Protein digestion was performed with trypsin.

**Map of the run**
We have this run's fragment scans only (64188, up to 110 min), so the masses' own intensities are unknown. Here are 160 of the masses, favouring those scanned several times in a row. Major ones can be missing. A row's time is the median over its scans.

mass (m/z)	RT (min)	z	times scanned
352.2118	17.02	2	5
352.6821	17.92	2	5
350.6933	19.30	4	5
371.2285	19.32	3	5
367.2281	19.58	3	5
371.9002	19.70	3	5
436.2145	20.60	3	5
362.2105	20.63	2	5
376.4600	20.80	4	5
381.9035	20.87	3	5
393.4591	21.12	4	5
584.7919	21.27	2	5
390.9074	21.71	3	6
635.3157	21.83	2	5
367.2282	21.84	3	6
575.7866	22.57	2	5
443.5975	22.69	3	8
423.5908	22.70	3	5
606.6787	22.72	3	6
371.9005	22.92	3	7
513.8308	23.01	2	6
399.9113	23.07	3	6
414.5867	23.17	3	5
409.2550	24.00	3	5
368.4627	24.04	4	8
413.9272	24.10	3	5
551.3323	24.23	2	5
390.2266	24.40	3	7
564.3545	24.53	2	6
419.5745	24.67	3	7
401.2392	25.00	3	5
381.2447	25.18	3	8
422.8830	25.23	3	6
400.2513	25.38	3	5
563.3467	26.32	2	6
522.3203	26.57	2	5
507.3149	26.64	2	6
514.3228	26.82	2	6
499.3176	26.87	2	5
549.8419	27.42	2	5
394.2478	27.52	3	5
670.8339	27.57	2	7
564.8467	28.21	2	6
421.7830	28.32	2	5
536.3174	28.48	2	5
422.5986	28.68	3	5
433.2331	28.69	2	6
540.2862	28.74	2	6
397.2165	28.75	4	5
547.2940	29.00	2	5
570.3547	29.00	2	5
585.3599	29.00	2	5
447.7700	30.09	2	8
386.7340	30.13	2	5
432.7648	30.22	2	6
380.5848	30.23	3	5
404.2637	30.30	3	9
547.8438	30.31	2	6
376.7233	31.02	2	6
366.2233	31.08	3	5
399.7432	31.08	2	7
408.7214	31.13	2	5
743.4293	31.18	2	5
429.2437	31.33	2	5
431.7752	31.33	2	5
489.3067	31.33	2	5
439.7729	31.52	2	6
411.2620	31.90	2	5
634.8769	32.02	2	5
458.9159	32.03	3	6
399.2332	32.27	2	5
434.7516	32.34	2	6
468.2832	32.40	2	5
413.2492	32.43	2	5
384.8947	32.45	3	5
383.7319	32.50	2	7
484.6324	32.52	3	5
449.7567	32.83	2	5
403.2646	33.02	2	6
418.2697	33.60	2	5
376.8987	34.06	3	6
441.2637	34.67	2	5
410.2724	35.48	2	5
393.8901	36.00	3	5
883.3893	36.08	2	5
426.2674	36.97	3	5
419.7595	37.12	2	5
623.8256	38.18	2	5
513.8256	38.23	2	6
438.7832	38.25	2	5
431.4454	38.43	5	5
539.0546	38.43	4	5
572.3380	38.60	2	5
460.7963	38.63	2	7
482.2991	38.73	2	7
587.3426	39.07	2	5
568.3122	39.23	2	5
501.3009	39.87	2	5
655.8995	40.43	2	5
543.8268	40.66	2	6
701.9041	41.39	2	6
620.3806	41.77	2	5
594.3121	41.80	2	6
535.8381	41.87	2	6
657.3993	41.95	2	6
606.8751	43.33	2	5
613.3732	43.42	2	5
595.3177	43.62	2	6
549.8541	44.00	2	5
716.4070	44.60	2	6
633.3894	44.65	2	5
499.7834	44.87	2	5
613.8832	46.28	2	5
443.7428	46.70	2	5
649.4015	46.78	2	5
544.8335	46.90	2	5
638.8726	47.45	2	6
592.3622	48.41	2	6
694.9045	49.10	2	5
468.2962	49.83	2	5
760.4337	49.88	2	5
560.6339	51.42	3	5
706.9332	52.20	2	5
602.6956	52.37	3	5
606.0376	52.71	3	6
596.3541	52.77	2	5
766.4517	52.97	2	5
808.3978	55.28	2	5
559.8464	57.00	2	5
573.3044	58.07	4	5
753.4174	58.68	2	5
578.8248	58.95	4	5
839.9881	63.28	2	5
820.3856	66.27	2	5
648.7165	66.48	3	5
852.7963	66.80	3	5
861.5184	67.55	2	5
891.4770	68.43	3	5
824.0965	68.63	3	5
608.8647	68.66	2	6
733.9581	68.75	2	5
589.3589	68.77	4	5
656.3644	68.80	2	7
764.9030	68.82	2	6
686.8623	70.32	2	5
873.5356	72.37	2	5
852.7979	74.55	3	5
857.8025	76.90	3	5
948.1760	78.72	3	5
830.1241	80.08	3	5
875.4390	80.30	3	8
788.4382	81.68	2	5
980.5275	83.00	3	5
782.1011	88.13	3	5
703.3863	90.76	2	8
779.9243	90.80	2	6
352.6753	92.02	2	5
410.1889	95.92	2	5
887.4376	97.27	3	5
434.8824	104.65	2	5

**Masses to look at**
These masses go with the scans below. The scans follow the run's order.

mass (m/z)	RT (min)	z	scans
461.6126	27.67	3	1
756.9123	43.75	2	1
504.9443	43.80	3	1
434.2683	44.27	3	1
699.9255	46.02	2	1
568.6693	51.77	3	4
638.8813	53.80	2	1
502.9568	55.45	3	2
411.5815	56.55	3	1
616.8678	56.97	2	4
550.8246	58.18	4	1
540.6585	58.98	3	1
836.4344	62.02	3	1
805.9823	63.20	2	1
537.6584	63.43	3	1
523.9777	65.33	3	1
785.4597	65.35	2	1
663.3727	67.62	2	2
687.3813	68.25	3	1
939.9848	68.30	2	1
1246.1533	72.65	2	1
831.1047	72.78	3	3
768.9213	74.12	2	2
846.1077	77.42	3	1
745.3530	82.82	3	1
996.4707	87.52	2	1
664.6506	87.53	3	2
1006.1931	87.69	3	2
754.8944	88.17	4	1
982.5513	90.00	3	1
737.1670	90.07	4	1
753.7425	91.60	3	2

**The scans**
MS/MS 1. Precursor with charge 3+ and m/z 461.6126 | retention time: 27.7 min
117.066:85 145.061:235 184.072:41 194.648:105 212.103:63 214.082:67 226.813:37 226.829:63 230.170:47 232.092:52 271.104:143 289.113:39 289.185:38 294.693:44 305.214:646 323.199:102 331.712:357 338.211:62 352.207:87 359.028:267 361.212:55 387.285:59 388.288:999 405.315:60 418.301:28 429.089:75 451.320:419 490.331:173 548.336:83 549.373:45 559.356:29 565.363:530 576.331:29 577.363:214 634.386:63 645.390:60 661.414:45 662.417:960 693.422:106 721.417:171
What each peak is: y1 +K(+304.21) 451.320 | y2 +N 565.363 | y3 +P 662.417 | y3²⁺ 331.712 | b2 +SG 145.061 | b3 +S 232.092 | b4 +G 289.113 | b5 +K(+304.21) 721.417 | b5²⁺ 361.212 | y2-NH3 548.336 | y3-NH3 645.390 | y3-NH3²⁺ 323.199 | b3-H2O 214.082 | b4-H2O 271.104 | b5-H2O²⁺ 352.207 | a2 117.066 | a5 693.422 | int PN 212.103 | int GK(+304.21) 490.331 | int SGK(+304.21)-H2O 559.356 | int SGK(+304.21) 577.363 | int GSGK(+304.21) 634.386 | cleaved tag 305.214
Candidate peptides: {"SGSGK(+304.21)PNK(+304.21)": "almost certain, 99%"}

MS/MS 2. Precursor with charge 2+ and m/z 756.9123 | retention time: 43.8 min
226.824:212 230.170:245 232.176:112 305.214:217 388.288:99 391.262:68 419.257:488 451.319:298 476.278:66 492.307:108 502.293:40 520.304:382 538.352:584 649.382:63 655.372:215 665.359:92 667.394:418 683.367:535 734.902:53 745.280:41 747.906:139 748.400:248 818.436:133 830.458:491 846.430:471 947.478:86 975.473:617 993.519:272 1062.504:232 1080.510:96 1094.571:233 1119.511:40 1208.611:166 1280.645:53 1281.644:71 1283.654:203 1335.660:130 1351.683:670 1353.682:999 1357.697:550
What each peak is: y1 +K(+304.21) 451.319 | y2 +S 538.352 | y3 +E 667.394 | y4 +Y 830.458 | y5 +Y 993.519 | y6 +T 1094.571 | b1 +(+304.21)-N 419.257 | b2 +T 520.304 | b3 +Y 683.367 | b4 +Y 846.430 | b5 +E 975.473 | b6 +S 1062.504 | y3-H2O 649.382 | b2-H2O 502.293 | b3-H2O 665.359 | a1 391.262 | a2 492.307 | a3 655.372 | a4 818.436 | a5 947.478 | precursor-H2O²⁺ 747.906 | precursor-NH3²⁺ 748.400 | cleaved tag 305.214
Candidate peptides: {"(+304.21)-NTYYESK(+304.21)": "almost certain, 99%"}

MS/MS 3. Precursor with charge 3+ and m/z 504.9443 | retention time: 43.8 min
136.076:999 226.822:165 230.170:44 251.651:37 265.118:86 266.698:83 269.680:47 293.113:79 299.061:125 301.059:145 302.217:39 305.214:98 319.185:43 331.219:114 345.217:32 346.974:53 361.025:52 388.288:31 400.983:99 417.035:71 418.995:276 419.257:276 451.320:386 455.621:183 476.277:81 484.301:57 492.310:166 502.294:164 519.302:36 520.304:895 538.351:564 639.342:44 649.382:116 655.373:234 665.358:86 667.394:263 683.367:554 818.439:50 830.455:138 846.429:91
The same neutral mass as scan 2, in a different charge state and at about the same time. Recurring here: scan 2's b1, b2, b3, b4, y1, y2, y3 and y4.
What each peak is: y1 +K(+304.21) 451.320 | y2 +S 538.351 | y2²⁺ 269.680 | y3 +E 667.394 | y4 +Y 830.455 | b1 +(+304.21)-N 419.257 | b2 +T 520.304 | b3 +Y 683.367 | b4 +Y 846.429 | y3-H2O 649.382 | b2-H2O 502.294 | b3-H2O 665.358 | a2 492.310 | a3 655.373 | a4 818.439 | int TY 265.118 | int YE 293.113 | immonium Y 136.076 | cleaved tag 305.214
Candidate peptides: {"(+304.21)-NTYYESK(+304.21)": "almost certain, 99%"}

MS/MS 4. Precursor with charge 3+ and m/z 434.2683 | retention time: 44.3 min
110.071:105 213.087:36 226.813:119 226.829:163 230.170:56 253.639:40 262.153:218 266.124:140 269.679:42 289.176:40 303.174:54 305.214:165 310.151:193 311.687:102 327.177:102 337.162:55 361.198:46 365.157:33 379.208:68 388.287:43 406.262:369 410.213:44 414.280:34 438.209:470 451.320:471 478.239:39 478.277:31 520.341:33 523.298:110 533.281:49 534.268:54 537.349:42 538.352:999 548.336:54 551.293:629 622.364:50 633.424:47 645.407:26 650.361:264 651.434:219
What each peak is: y1 +K(+304.21) 451.320 | y2 +S 538.352 | y2²⁺ 269.679 | y3 +L 651.434 | b3 +TAH 310.151 | b4 +Q 438.209 | b5 +L 551.293 | b6 +V 650.361 | y2-H2O 520.341 | y3-H2O 633.424 | b5-H2O 533.281 | b5-NH3 534.268 | a4 410.213 | a5 523.298 | a6 622.364 | int HQ 266.124 | int AHQ 337.162 | int HQL 379.208 | int HQLV 478.277 | immonium H 110.071 | cleaved tag 305.214
Candidate peptides: {"TAHQLVLSK(+304.21)": "almost certain, 99%"}

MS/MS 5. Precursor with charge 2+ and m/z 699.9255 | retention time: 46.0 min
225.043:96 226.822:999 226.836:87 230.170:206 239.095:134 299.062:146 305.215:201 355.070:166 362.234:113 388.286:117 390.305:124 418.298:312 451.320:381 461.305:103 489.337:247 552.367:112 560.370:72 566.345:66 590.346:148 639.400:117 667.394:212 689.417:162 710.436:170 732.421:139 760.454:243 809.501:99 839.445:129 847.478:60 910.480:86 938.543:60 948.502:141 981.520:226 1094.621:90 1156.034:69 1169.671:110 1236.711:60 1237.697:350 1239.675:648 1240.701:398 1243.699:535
What each peak is: y1 +K(+304.21) 451.320 | y2 +T 552.367 | y3 +S 639.400 | y4 +A 710.436 | y5 +V 809.501 | y6 +E 938.543 | b1 +(+304.21)-G 362.234 | b2 +V 461.305 | b3 +E 590.346 | b4 +V 689.417 | b5 +A 760.454 | b6 +S 847.478 | cleaved tag 305.215
Candidate peptides: {"(+304.21)-GVEVASTK(+304.21)": "almost certain, 99%"}

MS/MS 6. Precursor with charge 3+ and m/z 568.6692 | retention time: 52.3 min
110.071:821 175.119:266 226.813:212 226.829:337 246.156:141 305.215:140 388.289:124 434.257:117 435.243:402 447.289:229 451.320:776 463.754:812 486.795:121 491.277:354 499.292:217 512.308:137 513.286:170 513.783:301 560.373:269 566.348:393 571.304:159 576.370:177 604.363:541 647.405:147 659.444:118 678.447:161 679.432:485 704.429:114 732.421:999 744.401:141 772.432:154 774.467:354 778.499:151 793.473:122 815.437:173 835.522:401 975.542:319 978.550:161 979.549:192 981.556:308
What each peak is: y1 +K(+304.21) 451.320 | y2 +D 566.348 | y3 +L 679.432 | y4 +V 778.499 | y5 +G 835.522 | y6²⁺ +H 486.795 | b1 +(+304.21)-E 434.257 | b2 +G 491.277 | b3 +L 604.363 | b4 +Q 732.421 | b5²⁺ +H 435.243 | b6²⁺ +G 463.754 | b7²⁺ +V 513.286 | a3 576.370 | a4 704.429 | immonium H 110.071 | cleaved tag 305.215
Candidate peptides: {"(+304.21)-EGLQHGVLDK(+304.21)": "almost certain, 99%"}
Likely co-fragmented peptide: (+304.21)-AALVDHDNIK(+304.21), 3+, precursor 568.67. Ions: b2 447.289 | b3 560.373 | b4 659.444 | y3 678.447 | b5 774.467 | y4 793.473

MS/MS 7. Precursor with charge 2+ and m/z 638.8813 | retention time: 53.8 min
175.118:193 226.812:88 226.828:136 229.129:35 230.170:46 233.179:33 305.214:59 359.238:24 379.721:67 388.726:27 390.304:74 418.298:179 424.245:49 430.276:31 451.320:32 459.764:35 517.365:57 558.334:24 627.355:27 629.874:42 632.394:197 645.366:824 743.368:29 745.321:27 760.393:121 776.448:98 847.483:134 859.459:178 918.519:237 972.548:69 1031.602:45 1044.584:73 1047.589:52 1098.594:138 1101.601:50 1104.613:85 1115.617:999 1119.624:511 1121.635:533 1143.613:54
What each peak is: y1 +R 175.118 | y3 +IA 359.238 | y4 +A 430.276 | y6 +GA 558.334 | y7 +S 645.366 | y8 +D 760.393 | y9 +V 859.459 | b1 +(+304.21)-L 418.298 | b2 +V 517.365 | b3 +D 632.394 | b5 +SG 776.448 | b6 +A 847.483 | b7 +A 918.519 | b8 +I 1031.602 | y2-NH3 229.129 | y7-H2O 627.355 | y8-NH3 743.368 | a1 390.304 | precursor-H2O²⁺ 629.874 | cleaved tag 305.214
Candidate peptides: {"(+304.21)-LVDSGAAIAR": "almost certain, 99%"}

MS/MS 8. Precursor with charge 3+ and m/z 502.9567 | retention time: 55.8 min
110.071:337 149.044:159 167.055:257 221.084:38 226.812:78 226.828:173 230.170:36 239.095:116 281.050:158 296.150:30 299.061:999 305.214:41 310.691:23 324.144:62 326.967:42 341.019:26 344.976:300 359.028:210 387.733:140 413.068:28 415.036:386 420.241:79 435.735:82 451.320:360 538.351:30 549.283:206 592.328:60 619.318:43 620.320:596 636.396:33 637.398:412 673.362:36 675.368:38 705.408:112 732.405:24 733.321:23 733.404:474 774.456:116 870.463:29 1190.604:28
What each peak is: y1 +K(+304.21) 451.320 | y2 +W 637.398 | y3 +H 774.456 | y3²⁺ 387.733 | b1 +(+304.21)-D 420.241 | b2 +E 549.283 | b3 +A 620.320 | b4 +I 733.404 | b5 +H 870.463 | b5²⁺ 435.735 | y2-NH3²⁺ 310.691 | a3 592.328 | a4 705.408 | int HW-CO 296.150 | int HW 324.144 | immonium H 110.071 | cleaved tag 305.214
Candidate peptides: {"(+304.21)-DEAIHWK(+304.21)": "almost certain, 99%"}

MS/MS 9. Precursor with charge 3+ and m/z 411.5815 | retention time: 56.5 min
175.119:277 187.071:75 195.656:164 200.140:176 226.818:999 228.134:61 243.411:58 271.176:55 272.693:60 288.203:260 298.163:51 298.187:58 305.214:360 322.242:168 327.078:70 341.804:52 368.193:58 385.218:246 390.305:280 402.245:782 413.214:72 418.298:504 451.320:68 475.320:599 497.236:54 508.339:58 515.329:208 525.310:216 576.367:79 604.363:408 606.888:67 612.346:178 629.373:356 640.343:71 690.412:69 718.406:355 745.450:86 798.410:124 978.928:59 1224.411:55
What each peak is: y1 +R 175.119 | y2 +I 288.203 | y3 +N 402.245 | y4 +I 515.329 | y5 +N 629.373 | b1 +(+304.21)-I 418.298 | b2 +G 475.320 | b3 +E 604.363 | b4 +N 718.406 | y2-NH3 271.176 | y3-NH3 385.218 | y5-NH3 612.346 | y7-NH3 798.410 | a1 390.305 | a3 576.367 | a4 690.412 | int GE 187.071 | int NI-CO 200.140 | int NI 228.134 | cleaved tag 305.214
Candidate peptides: {"(+304.21)-IGENINIR": "almost certain, 99%"}

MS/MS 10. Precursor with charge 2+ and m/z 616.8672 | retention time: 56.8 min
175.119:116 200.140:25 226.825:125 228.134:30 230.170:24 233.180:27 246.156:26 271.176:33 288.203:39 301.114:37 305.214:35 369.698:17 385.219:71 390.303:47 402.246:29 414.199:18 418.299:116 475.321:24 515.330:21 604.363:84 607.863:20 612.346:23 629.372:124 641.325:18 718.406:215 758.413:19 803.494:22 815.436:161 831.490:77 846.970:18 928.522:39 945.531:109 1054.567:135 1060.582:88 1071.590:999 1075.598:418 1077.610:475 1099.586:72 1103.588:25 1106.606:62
The same neutral mass as scan 9, at another charge and at about the same time. Shared peaks include that scan's b2, b3, b4, y1, y2, y3, y4 and y5.
What each peak is: y1 +R 175.119 | y2 +I 288.203 | y3 +N 402.246 | y4 +I 515.330 | y5 +N 629.372 | y6 +E 758.413 | y7 +G 815.436 | b1 +(+304.21)-I 418.299 | b2 +G 475.321 | b3 +E 604.363 | b4 +N 718.406 | b5 +I 831.490 | b6 +N 945.531 | y2-NH3 271.176 | y3-NH3 385.219 | y5-NH3 612.346 | a1 390.303 | a5 803.494 | precursor-H2O²⁺ 607.863 | int GEN 301.114 | int GENI 414.199 | cleaved tag 305.214
Candidate peptides: {"(+304.21)-IGENINIR": "almost certain, 99%"}

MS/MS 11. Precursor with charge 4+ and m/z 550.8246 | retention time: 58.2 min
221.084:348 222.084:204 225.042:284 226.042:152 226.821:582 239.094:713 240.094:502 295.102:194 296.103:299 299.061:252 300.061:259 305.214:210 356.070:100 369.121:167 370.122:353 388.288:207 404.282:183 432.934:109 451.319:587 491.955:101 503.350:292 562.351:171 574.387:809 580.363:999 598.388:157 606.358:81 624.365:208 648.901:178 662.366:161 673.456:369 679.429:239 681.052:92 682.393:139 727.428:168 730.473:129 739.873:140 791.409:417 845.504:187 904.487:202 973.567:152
What each peak is: y1 +K(+304.21) 451.319 | y2 +F 598.388 | y3 +E 727.428 | y4²⁺ +K(+304.21) 580.363 | y5²⁺ +H 648.901 | y5³⁺ 432.934 | b3 +(+304.21)-EDI 662.366 | b4 +E 791.409 | b5 +L 904.487 | b7³⁺ +HK(+304.21) 491.955 | cleaved tag 305.214
Candidate peptides: {"(+304.21)-EDIELHK(+304.21)EFK(+304.21)": "almost certain, 99%"}
Likely co-fragmented peptide: (+304.21)-VVAVGDQVEK(+304.21), 3+, precursor 551.33. Ions: b2 503.350 | b3 574.387 | b4 673.456 | y3 679.429 | b5 730.473 | b6 845.504 | b7 973.567

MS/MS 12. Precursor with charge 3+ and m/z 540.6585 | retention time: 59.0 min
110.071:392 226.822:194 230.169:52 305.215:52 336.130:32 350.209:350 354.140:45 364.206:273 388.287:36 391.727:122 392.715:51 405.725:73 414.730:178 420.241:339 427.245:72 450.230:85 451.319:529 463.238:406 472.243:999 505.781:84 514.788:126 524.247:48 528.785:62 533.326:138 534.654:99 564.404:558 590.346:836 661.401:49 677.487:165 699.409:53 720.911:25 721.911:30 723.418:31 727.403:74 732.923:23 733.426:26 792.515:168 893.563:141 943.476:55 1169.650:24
What each peak is: y1 +K(+304.21) 451.319 | y2 +L 564.404 | y3 +I 677.487 | y4 +D 792.515 | y5 +T 893.563 | b1 +(+304.21)-D 420.241 | b2 +L 533.326 | b3 +G 590.346 | b4 +H 727.403 | b4²⁺ 364.206 | b5²⁺ +T 414.730 | b6 +D 943.476 | b6²⁺ 472.243 | b7²⁺ +I 528.785 | b8 +L 1169.650 | b5-H2O²⁺ 405.725 | b6-H2O²⁺ 463.238 | a4 699.409 | precursor-H2O³⁺ 534.654 | int HTD-H2O 336.130 | int HTD 354.140 | immonium H 110.071 | cleaved tag 305.215
Candidate peptides: {"(+304.21)-DLGHTDILK(+304.21)": "almost certain, 99%"}

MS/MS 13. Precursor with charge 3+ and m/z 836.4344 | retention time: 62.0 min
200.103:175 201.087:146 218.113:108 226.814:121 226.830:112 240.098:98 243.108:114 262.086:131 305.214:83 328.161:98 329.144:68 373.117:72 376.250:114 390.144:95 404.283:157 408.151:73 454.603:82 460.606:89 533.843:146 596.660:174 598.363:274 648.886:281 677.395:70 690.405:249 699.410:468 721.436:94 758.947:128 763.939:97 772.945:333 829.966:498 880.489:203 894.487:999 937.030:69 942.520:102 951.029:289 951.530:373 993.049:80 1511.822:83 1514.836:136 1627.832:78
What each peak is: y2 +QA 218.113 | b1 +(+304.21)-V 404.283 | b4²⁺ +TEK(+304.21) 533.843 | b5²⁺ +E 598.363 | b6²⁺ +T 648.886 | b7²⁺ +T 699.410 | b8²⁺ +F 772.945 | b9²⁺ +N 829.966 | b10²⁺ +E 894.487 | b11²⁺ +L 951.029 | y2-H2O 200.103 | y2-NH3 201.087 | y3-H2O 328.161 | y3-NH3 329.144 | b7-H2O²⁺ 690.405 | b8-H2O²⁺ 763.939 | b11-NH3²⁺ 942.520 | int NQ 243.108 | int M(+15.99)N 262.086 | int M(+15.99)NQ 390.144 | cleaved tag 305.214 | b11²⁺ M+1 951.530
Candidate peptides: {"(+304.21)-VTEK(+304.21)ETTFNELM(+15.99)NQQA": "almost certain, 99%"}

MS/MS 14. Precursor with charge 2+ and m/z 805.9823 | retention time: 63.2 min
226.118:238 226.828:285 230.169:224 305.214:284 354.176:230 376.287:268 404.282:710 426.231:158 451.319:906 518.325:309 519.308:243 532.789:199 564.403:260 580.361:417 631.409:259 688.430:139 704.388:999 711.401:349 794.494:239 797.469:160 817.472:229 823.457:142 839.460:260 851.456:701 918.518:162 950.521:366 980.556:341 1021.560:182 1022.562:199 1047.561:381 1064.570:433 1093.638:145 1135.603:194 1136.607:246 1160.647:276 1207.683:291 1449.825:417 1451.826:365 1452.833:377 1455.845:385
What each peak is: y1 +K(+304.21) 451.319 | y2 +I 564.403 | y4 +TE 794.494 | y6 +GE 980.556 | y7 +L 1093.638 | y8 +N 1207.683 | b1 +(+304.21)-V 404.282 | b2 +N 518.325 | b3 +L 631.409 | b4 +G 688.430 | b5 +E 817.472 | b6 +T 918.518 | b7 +E 1047.561 | b8 +I 1160.647 | a1 376.287 | precursor-NH3²⁺ 797.469 | cleaved tag 305.214
Candidate peptides: {"(+304.21)-VNLGETEIK(+304.21)": "almost certain, 99%"}
Likely co-fragmented peptide: (+304.21)-VDGQFVANPTPQQM(+15.99)EK(+304.21), 3+, precursor 805.09. Ions: b2 519.308 | y2 580.361 | b4 704.388 | b5 851.456 | b6 950.521 | b7 1021.560 | b8 1135.603

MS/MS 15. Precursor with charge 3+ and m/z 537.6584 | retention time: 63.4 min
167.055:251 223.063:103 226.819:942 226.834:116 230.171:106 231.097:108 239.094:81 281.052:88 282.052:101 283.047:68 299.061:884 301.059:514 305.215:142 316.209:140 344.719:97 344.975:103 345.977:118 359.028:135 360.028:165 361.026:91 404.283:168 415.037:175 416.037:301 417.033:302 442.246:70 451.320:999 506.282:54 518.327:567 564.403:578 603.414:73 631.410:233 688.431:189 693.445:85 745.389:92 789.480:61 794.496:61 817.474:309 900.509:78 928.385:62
Same neutral mass as scan 14, in a different charge state and at about the same time. Recurring here: that scan's b1, b2, b3, b4, b5, y1, y2 and y4.
What each peak is: y1 +K(+304.21) 451.320 | y2 +I 564.403 | y3 +E 693.445 | y4 +T 794.496 | b1 +(+304.21)-V 404.283 | b2 +N 518.327 | b3 +L 631.410 | b4 +G 688.431 | b5 +E 817.474 | b6-H2O 900.509 | a3 603.414 | a5 789.480 | cleaved tag 305.215
Candidate peptides: {"(+304.21)-VNLGETEIK(+304.21)": "almost certain, 99%"}

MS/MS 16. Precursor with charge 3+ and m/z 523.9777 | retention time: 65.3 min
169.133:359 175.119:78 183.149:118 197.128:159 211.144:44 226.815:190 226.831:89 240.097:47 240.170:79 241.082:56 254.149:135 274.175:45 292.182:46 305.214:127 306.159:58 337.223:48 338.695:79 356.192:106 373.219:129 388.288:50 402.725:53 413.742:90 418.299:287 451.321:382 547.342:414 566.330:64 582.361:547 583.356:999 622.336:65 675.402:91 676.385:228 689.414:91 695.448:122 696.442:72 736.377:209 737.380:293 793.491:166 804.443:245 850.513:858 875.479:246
What each peak is: y1 +K(+304.21) 451.321 | y2 +M 582.361 | y3 +L 695.448 | b1 +(+304.21)-L 418.299 | b2 +E 547.342 | b3 +Q(+0.98) 676.385 | b4 +Q 804.443 | b5 +A 875.479 | cleaved tag 305.214
Candidate peptides: {"(+304.21)-LEQ(+0.98)QALMK(+304.21)": "highly likely, 90%", "(+304.21)-LEQQ(+0.98)ALMK(+304.21)": "less likely, 5%"}

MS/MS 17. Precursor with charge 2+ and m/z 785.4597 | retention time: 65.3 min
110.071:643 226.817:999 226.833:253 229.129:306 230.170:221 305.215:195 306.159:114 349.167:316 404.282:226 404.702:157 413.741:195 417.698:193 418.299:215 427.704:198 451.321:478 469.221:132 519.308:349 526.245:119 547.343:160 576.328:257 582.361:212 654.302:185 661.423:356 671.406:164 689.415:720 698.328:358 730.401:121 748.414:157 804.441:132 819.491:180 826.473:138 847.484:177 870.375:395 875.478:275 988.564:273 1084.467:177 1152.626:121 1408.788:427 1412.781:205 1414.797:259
Same neutral mass as scan 16, in a different charge state and at about the same time. A modification may sit on another residue here, which would move the fragments between the two sites. The peaks in common include scan 16's b1, b2, b4, b5, y1 and y2.
What each peak is: y1 +K(+304.21) 451.321 | y2 +M 582.361 | y7 1152.626 | b1 +(+304.21)-L 418.299 | b2 +E 547.343 | b4 +QQ(+0.98) 804.441 | b5 +A 875.478 | b6 +L 988.564 | a5 847.484 | cleaved tag 305.215
Candidate peptides: {"(+304.21)-LEQQ(+0.98)ALMK(+304.21)": "more likely than not, 65%", "(+304.21)-LEQ(+0.98)QALMK(+304.21)": "less likely, 35%"}

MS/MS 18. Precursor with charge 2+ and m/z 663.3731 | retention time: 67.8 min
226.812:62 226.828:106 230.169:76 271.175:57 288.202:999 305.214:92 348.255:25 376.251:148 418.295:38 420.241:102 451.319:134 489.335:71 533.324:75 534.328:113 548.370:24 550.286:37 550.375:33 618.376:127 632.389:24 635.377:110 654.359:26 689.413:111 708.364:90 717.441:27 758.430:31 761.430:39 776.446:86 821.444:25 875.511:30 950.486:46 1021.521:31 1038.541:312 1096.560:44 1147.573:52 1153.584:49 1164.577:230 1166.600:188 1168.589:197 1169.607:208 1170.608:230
What each peak is: y2 +IR 288.202 | y6 708.364 | y8 +IE 950.486 | b1 +(+304.21)-A 376.251 | b2 +I 489.335 | b3 +E 618.376 | b4 +A 689.413 | b5 +S 776.446 | b7 +FD 1038.541 | y2-NH3 271.175 | b5-H2O 758.430 | a1 348.255 | cleaved tag 305.214
Candidate peptides: {"(+304.21)-AIEASFDIR": "almost certain, 99%"}

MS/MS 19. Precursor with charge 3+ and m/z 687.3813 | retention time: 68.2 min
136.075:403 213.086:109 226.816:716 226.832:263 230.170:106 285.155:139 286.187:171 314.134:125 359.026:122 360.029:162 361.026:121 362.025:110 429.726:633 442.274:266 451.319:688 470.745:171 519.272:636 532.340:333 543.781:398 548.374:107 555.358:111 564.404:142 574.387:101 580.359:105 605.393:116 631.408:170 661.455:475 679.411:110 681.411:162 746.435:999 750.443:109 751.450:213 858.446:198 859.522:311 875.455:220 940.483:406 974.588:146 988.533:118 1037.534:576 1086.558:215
What each peak is: y1 +K(+304.21) 451.319 | y2 +L 564.404 | y3 +P 661.455 | y6 +PDT 974.588 | b1 +(+304.21)-H 442.274 | b2 +L 555.358 | b5 +GMD 858.446 | b5²⁺ 429.726 | b7 +ID 1086.558 | b7²⁺ 543.781 | y5-H2O 859.522 | int PDT 314.134
Candidate peptides: {"(+304.21)-HLGMDIDPDTPLK(+304.21)": "almost certain, 99%"}
Likely co-fragmented peptide: (+304.21)-GGIVDIYPPTENQPVR, 3+, precursor 687.04. Ions: b3 532.340 | b4 631.408 | b5 746.435 | y8 940.483 | y9 1037.534

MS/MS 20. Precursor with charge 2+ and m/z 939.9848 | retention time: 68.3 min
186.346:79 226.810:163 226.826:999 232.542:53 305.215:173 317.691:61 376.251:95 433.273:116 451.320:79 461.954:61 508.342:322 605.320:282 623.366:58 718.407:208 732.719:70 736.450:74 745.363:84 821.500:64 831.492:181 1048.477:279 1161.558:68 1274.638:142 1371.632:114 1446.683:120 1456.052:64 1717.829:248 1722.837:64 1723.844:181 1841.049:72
What each peak is: no assignments
Candidate peptides: unidentified

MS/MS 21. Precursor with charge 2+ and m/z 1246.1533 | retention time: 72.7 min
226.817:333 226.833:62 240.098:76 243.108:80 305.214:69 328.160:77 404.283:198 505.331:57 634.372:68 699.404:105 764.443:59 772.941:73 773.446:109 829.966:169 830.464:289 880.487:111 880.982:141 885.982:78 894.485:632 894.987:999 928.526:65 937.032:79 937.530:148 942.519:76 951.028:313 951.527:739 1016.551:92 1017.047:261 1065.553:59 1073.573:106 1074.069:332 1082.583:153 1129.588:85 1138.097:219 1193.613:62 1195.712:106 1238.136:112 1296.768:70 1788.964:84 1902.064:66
Compared with scan 13, the neutral mass is about 15.99 Da lighter. Shared peaks include scan 13's b1, b8²⁺, b9²⁺, b10²⁺ and b11²⁺.
What each peak is: b1 +(+304.21)-V 404.283 | b2 +T 505.331 | b3 +E 634.372 | b5 +K(+304.21)E 1195.712 | b6 +T 1296.768 | b8²⁺ +TF 772.941 | b9²⁺ +N 829.966 | b10²⁺ +E 894.485 | b11²⁺ +L 951.028 | b12²⁺ +M 1016.551 | b13²⁺ +N 1073.573 | y3-H2O 328.160 | b10-NH3²⁺ 885.982 | b11-NH3²⁺ 942.519 | int K(+304.21)ETT 764.443 | cleaved tag 305.214 | b8²⁺ M+1 773.446 | b9²⁺ M+1 830.464 | b10²⁺ M+1 894.987
Candidate peptides: {"(+304.21)-VTEK(+304.21)ETTFNELMNQQA": "almost certain, 99%"}

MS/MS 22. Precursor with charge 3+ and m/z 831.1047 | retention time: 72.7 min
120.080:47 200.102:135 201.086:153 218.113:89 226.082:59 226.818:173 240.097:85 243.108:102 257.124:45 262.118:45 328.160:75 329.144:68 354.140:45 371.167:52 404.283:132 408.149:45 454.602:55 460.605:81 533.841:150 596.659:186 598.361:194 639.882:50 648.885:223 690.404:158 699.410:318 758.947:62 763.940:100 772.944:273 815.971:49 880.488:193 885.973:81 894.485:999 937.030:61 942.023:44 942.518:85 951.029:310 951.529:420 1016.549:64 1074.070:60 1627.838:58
The same neutral mass as scan 21, at another charge and at about the same time. Shared peaks include scan 21's b1, b8²⁺, b10²⁺, b11²⁺ and b12²⁺.
What each peak is: y2 +QA 218.113 | b1 +(+304.21)-V 404.283 | b4²⁺ +TEK(+304.21) 533.841 | b5²⁺ +E 598.361 | b6²⁺ +T 648.885 | b7²⁺ +T 699.410 | b8²⁺ +F 772.944 | b10²⁺ +NE 894.485 | b11²⁺ +L 951.029 | b12²⁺ +M 1016.549 | y2-H2O 200.102 | y2-NH3 201.086 | y3-H2O 328.160 | y3-NH3 329.144 | b6-H2O²⁺ 639.882 | b7-H2O²⁺ 690.404 | b8-H2O²⁺ 763.940 | b10-NH3²⁺ 885.973 | b11-H2O²⁺ 942.023 | b11-NH3²⁺ 942.518 | int NQ 243.108 | int QQ 257.124 | int FN 262.118 | int NQQ 371.167 | immonium F 120.080 | b11²⁺ M+1 951.529
Candidate peptides: {"(+304.21)-VTEK(+304.21)ETTFNELMNQQA": "almost certain, 99%"}

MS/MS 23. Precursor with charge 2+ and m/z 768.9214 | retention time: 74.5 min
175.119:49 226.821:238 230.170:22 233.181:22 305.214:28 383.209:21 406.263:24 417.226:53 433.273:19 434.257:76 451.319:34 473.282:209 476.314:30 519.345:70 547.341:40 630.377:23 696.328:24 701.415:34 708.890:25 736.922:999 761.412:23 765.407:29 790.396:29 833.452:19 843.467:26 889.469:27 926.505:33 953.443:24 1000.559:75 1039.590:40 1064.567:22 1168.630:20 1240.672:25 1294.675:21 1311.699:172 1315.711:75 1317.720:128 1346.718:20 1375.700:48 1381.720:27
What each peak is: y1 +R 175.119 | y4 +LAN 473.282 | y8 843.467 | b1 +(+304.21)-E 434.257 | b2 +I 547.341 | b4 +M(+15.99)A 765.407 | b7 +LAD 1064.567 | y9-CH4SO 926.505 | y10-CH4SO 1039.590 | b3-CH4SO 630.377 | b4-CH4SO 701.415 | b7-CH4SO 1000.559 | a1 406.263 | a2 519.345 | precursor-CH4SO²⁺ 736.922 | cleaved tag 305.214
Candidate peptides: {"(+304.21)-EIM(+15.99)ALADLANR": "almost certain, 99%"}

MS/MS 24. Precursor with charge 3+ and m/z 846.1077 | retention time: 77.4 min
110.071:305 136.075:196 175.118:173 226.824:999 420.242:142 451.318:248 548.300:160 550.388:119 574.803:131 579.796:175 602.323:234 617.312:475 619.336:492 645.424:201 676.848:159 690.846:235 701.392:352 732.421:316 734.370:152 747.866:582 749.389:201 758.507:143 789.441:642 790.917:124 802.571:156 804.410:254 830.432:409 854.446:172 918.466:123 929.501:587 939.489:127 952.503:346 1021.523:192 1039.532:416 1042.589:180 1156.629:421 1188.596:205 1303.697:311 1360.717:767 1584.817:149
What each peak is: y1 +R 175.118 | y5 602.323 | y6 +V 701.392 | y7 +E 830.432 | y8 +V 929.501 | y9 +I 1042.589 | y10 +N 1156.629 | y11 +F 1303.697 | y12 +G 1360.717 | y13²⁺ +H 749.389 | y14 +S 1584.817 | b1 +(+304.21)-D 420.242 | b3 +GA 548.300 | b4 +A 619.336 | b5 +L 732.421 | b6 +G 789.441 | b7 +Y 952.503 | b8 +S 1039.532 | b10²⁺ +HG 617.312 | b11²⁺ +F 690.846 | b12²⁺ +N 747.866 | b13²⁺ +I 804.410 | b15²⁺ +VE 918.466 | b8-H2O 1021.523 | b9-H2O²⁺ 579.796 | immonium H 110.071 | immonium Y 136.075
Candidate peptides: {"(+304.21)-DGAALGYSHGFNIVEVGEQIR": "almost certain, 99%"}

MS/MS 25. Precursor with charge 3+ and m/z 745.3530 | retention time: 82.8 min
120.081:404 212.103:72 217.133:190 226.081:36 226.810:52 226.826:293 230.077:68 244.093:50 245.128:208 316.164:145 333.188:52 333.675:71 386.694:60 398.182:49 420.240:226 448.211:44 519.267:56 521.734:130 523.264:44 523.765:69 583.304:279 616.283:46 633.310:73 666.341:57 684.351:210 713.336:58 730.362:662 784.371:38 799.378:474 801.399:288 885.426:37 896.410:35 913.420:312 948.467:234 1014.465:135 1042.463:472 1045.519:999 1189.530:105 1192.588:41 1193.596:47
What each peak is: y3 +TGR 333.188 | y4 +W 519.267 | y5 +N 633.310 | y6 +P 730.362 | y7 +A 801.399 | y8 +F 948.467 | y9 +P 1045.519 | y9²⁺ 523.264 | y10 +F 1192.588 | b1 +(+304.21)-D 420.240 | b2 +Y 583.304 | b3 +T 684.351 | b4 +D 799.378 | b5 +N 913.420 | b6 +E 1042.463 | b7 +F 1189.530 | y3-NH3 316.164 | y5-NH3 616.283 | y6-NH3 713.336 | y7-NH3 784.371 | b3-H2O 666.341 | a5 885.426 | a6 1014.465 | int PN 212.103 | int FP-CO 217.133 | int NE-H2O 226.081 | int DN 230.077 | int NE 244.093 | int FP 245.128 | int PNW 398.182 | immonium F 120.081 | y10 M+1 1193.596
Candidate peptides: {"(+304.21)-DYTDNEFPFAPNWTGR": "almost certain, 99%"}

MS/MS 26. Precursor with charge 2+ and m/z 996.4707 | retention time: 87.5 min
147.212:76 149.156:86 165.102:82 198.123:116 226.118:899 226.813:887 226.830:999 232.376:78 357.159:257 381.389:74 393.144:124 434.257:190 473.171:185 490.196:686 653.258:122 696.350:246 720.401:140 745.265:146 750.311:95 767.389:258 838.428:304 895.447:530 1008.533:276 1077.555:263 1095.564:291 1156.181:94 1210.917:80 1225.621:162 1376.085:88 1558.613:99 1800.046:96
What each peak is: y3 +QMD 393.144 | y4 +P 490.196 | y5 +Y 653.258 | y6 +P 750.311 | b1 +(+304.21)-E 434.257 | b3 +FD 696.350 | b4 +A 767.389 | b5 +A 838.428 | b6 +G 895.447 | b7 +I 1008.533 | b8 +S 1095.564 | y4-NH3 473.171 | b8-H2O 1077.555 | int PQ-CO 198.123 | int PQ 226.118 | int PQM 357.159
Candidate peptides: {"(+304.21)-EFDAAGISFPYPQMD": "almost certain, 99%"}

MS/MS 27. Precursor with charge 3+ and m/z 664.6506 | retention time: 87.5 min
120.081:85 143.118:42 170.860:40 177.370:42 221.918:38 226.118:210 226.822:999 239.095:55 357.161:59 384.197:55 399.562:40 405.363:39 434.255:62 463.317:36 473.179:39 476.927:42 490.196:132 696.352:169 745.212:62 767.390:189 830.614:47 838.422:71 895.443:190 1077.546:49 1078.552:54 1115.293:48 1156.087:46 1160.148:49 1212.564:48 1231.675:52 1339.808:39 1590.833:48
Same neutral mass as scan 26, at another charge and at about the same time. The peaks in common include that scan's b1, b3, b4, b5, b6 and y4.
What each peak is: y4 490.196 | b1 +(+304.21)-E 434.255 | b3 +FD 696.352 | b4 +A 767.390 | b5 +A 838.422 | b6 +G 895.443 | b8-H2O 1077.546 | int PQM 357.161 | immonium F 120.081 | b8-H2O M+1 1078.552
Candidate peptides: {"(+304.21)-EFDAAGISFPYPQMD": "highly likely, 90%"}

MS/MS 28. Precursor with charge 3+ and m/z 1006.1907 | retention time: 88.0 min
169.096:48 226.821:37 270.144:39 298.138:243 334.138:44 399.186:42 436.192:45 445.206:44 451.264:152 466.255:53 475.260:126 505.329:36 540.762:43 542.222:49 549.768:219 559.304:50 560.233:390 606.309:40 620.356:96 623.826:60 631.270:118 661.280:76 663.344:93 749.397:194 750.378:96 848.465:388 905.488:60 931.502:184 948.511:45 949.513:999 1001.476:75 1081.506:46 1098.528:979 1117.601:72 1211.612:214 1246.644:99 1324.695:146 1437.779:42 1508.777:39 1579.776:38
What each peak is: y3 +YLR 451.264 | y5 +PD 663.344 | y6 +S 750.378 | y9 +GGH 1001.476 | y10 +P 1098.528 | y10²⁺ 549.768 | y11 +L 1211.612 | y11²⁺ 606.309 | y12 +L 1324.695 | y13 +L 1437.779 | b2 +(+304.21)-SI 505.329 | b3 +D 620.356 | b4 +E 749.397 | b5 +V 848.465 | b6 +T 949.513 | b8 +PA 1117.601 | b9 +E 1246.644 | b12 +FDA 1579.776 | y10-NH3 1081.506 | y10-H2O²⁺ 540.762 | b6-H2O 931.502 | precursor²⁺ 1508.777 | int PA 169.096 | int TPA 270.144 | int PAE 298.138 | int FDA 334.138 | int TPAE 399.186 | int PGGHS 436.192 | int PAEF 445.206 | int PAEFD 560.233 | int PAEFDA 631.270
Candidate peptides: {"(+304.21)-SIDEVTPAEFDALLLPGGHSPDYLR": "almost certain, 99%"}

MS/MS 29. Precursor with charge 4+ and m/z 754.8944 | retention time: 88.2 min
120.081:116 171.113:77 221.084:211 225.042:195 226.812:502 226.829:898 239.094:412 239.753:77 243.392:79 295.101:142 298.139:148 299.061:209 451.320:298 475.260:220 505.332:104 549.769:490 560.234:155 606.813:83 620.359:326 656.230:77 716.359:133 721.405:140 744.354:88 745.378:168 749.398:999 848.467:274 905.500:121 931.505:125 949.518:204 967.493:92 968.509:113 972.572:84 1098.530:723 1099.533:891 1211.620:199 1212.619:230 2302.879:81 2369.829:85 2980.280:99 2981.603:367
Same neutral mass as scan 28, in a different charge state and at about the same time. Recurring here: scan 28's b2, b3, b4, b5, b6, y10, y10²⁺ and y11.
What each peak is: y10 1098.530 | y10²⁺ 549.769 | y11 +L 1211.620 | b2 +(+304.21)-SI 505.332 | b3 +D 620.359 | b4 +E 749.398 | b5 +V 848.467 | b6 +T 949.518 | b6-H2O 931.505 | a4 721.405 | int PAE 298.139 | int PAEFD 560.234 | immonium F 120.081 | y10 M+1 1099.533 | y11 M+1 1212.619
Candidate peptides: {"(+304.21)-SIDEVTPAEFDALLLPGGHSPDYLR": "highly likely, 90%"}

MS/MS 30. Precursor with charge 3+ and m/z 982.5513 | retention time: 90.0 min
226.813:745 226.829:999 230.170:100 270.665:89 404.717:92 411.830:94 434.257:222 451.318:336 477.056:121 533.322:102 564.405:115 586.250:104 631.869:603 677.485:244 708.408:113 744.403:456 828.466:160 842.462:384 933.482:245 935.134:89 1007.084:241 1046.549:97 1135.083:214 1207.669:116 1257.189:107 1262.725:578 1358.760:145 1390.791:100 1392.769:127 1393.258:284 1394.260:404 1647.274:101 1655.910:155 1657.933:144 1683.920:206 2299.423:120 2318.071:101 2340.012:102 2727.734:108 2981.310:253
What each peak is: y1 +K(+304.21) 451.318 | y2 +I 564.405 | y3 +L 677.485 | y8 1262.725 | y8²⁺ 631.869 | y15²⁺ 1007.084 | b1 +(+304.21)-E 434.257 | b2 +V 533.322 | b6 933.482 | b11²⁺ 744.403 | b13 +PV 1683.920 | b13²⁺ 842.462 | b18²⁺ 1135.083 | int PPFED 586.250
Candidate peptides: {"(+304.21)-EVGVEDLLGRDPVPPFEDLIK(+304.21)": "highly likely, 90%"}

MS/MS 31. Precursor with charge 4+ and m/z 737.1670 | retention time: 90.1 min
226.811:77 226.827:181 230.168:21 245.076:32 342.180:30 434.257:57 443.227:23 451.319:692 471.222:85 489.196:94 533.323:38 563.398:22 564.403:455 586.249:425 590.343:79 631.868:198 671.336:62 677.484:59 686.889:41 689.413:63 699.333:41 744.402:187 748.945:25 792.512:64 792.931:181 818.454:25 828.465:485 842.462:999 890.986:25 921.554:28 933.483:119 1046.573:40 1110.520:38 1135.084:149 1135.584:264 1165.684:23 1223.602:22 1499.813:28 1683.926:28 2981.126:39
Same neutral mass as scan 30, at another charge and at about the same time. Shared peaks include scan 30's b11²⁺, b13, b13²⁺, b18²⁺, y1, y2, y3 and y8²⁺.
What each peak is: y1 +K(+304.21) 451.319 | y2 +I 564.403 | y3 +L 677.484 | y4 +D 792.512 | y5 +E 921.554 | y7 +PF 1165.684 | y8²⁺ +P 631.868 | b1 +(+304.21)-E 434.257 | b2 +V 533.323 | b3 +G 590.343 | b4 +V 689.413 | b5 +E 818.454 | b6 +D 933.483 | b7 +L 1046.573 | b10²⁺ +LGR 686.889 | b11²⁺ +D 744.402 | b12²⁺ +P 792.931 | b13 +V 1683.926 | b13²⁺ 842.462 | b14²⁺ +P 890.986 | b18²⁺ 1135.084 | int ED 245.076 | int PPF 342.180 | int PPFE 471.222 | int PFED 489.196 | int PPFED 586.249 | int PPFEDL 699.333 | b18²⁺ M+1 1135.584
Candidate peptides: {"(+304.21)-EVGVEDLLGRDPVPPFEDLIK(+304.21)": "almost certain, 99%"}

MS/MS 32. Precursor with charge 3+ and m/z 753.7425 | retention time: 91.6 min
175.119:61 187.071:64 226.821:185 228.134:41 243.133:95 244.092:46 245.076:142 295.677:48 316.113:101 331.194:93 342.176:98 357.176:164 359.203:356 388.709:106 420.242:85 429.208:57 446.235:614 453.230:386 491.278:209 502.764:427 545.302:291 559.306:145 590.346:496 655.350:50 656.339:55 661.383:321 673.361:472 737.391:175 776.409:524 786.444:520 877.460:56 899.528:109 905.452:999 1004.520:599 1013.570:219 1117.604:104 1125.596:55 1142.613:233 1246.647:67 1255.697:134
What each peak is: y1 +R 175.119 | y3 +PS 359.203 | y4 +S 446.235 | y5 +V 545.302 | y6 +Q 673.361 | y7 +L 786.444 | y8 +L 899.528 | y9 +N 1013.570 | y10 +E 1142.613 | y11 +L 1255.697 | b1 +(+304.21)-D 420.242 | b2 +A 491.278 | b3 +V 590.346 | b4 +A 661.383 | b5 +D 776.409 | b6 +E 905.452 | b7 +V 1004.520 | b8 +L 1117.604 | b9 +E 1246.647 | y3-NH3 342.176 | y4-NH3 429.208 | y6-H2O 655.350 | y6-NH3 656.339 | y10-NH3 1125.596 | a6 877.460 | int AD 187.071 | int NL 228.134 | int LE 243.133 | int EN 244.092 | int DE 245.076 | int ADE 316.113 | int LEN 357.176
Candidate peptides: {"(+304.21)-DAVADEVLENLLQVSPSR": "almost certain, 99%"}

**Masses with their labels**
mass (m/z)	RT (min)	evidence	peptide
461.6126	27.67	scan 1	SGSGK(+304.21)PNK(+304.21)
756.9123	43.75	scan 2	(+304.21)-NTYYESK(+304.21)
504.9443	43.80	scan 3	(+304.21)-NTYYESK(+304.21)
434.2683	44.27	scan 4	TAHQLVLSK(+304.21)
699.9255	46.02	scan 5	(+304.21)-GVEVASTK(+304.21)
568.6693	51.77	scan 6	(+304.21)-EGLQHGVLDK(+304.21)
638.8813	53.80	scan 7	(+304.21)-LVDSGAAIAR
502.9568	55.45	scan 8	(+304.21)-DEAIHWK(+304.21)
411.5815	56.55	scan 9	(+304.21)-IGENINIR
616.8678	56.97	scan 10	(+304.21)-IGENINIR
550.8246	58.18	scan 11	(+304.21)-EDIELHK(+304.21)EFK(+304.21)
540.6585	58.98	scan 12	(+304.21)-DLGHTDILK(+304.21)
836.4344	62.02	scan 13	(+304.21)-VTEK(+304.21)ETTFNELM(+15.99)NQQA
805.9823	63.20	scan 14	(+304.21)-VNLGETEIK(+304.21)
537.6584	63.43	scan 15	(+304.21)-VNLGETEIK(+304.21)
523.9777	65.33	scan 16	(+304.21)-LEQ(+0.98)QALMK(+304.21) (site uncertain)
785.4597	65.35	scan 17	(+304.21)-LEQQ(+0.98)ALMK(+304.21) (site uncertain)
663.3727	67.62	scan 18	(+304.21)-AIEASFDIR
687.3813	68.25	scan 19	(+304.21)-HLGMDIDPDTPLK(+304.21)
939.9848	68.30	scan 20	unknown
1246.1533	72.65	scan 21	(+304.21)-VTEK(+304.21)ETTFNELMNQQA
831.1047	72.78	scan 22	(+304.21)-VTEK(+304.21)ETTFNELMNQQA
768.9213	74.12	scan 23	(+304.21)-EIM(+15.99)ALADLANR
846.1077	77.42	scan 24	(+304.21)-DGAALGYSHGFNIVEVGEQIR
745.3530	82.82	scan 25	(+304.21)-DYTDNEFPFAPNWTGR
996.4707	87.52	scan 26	(+304.21)-EFDAAGISFPYPQMD
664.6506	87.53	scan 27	(+304.21)-EFDAAGISFPYPQMD
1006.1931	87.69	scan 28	(+304.21)-SIDEVTPAEFDALLLPGGHSPDYLR
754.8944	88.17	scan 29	(+304.21)-SIDEVTPAEFDALLLPGGHSPDYLR
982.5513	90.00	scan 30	(+304.21)-EVGVEDLLGRDPVPPFEDLIK(+304.21)
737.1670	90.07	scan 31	(+304.21)-EVGVEDLLGRDPVPPFEDLIK(+304.21)
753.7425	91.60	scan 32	(+304.21)-DAVADEVLENLLQVSPSR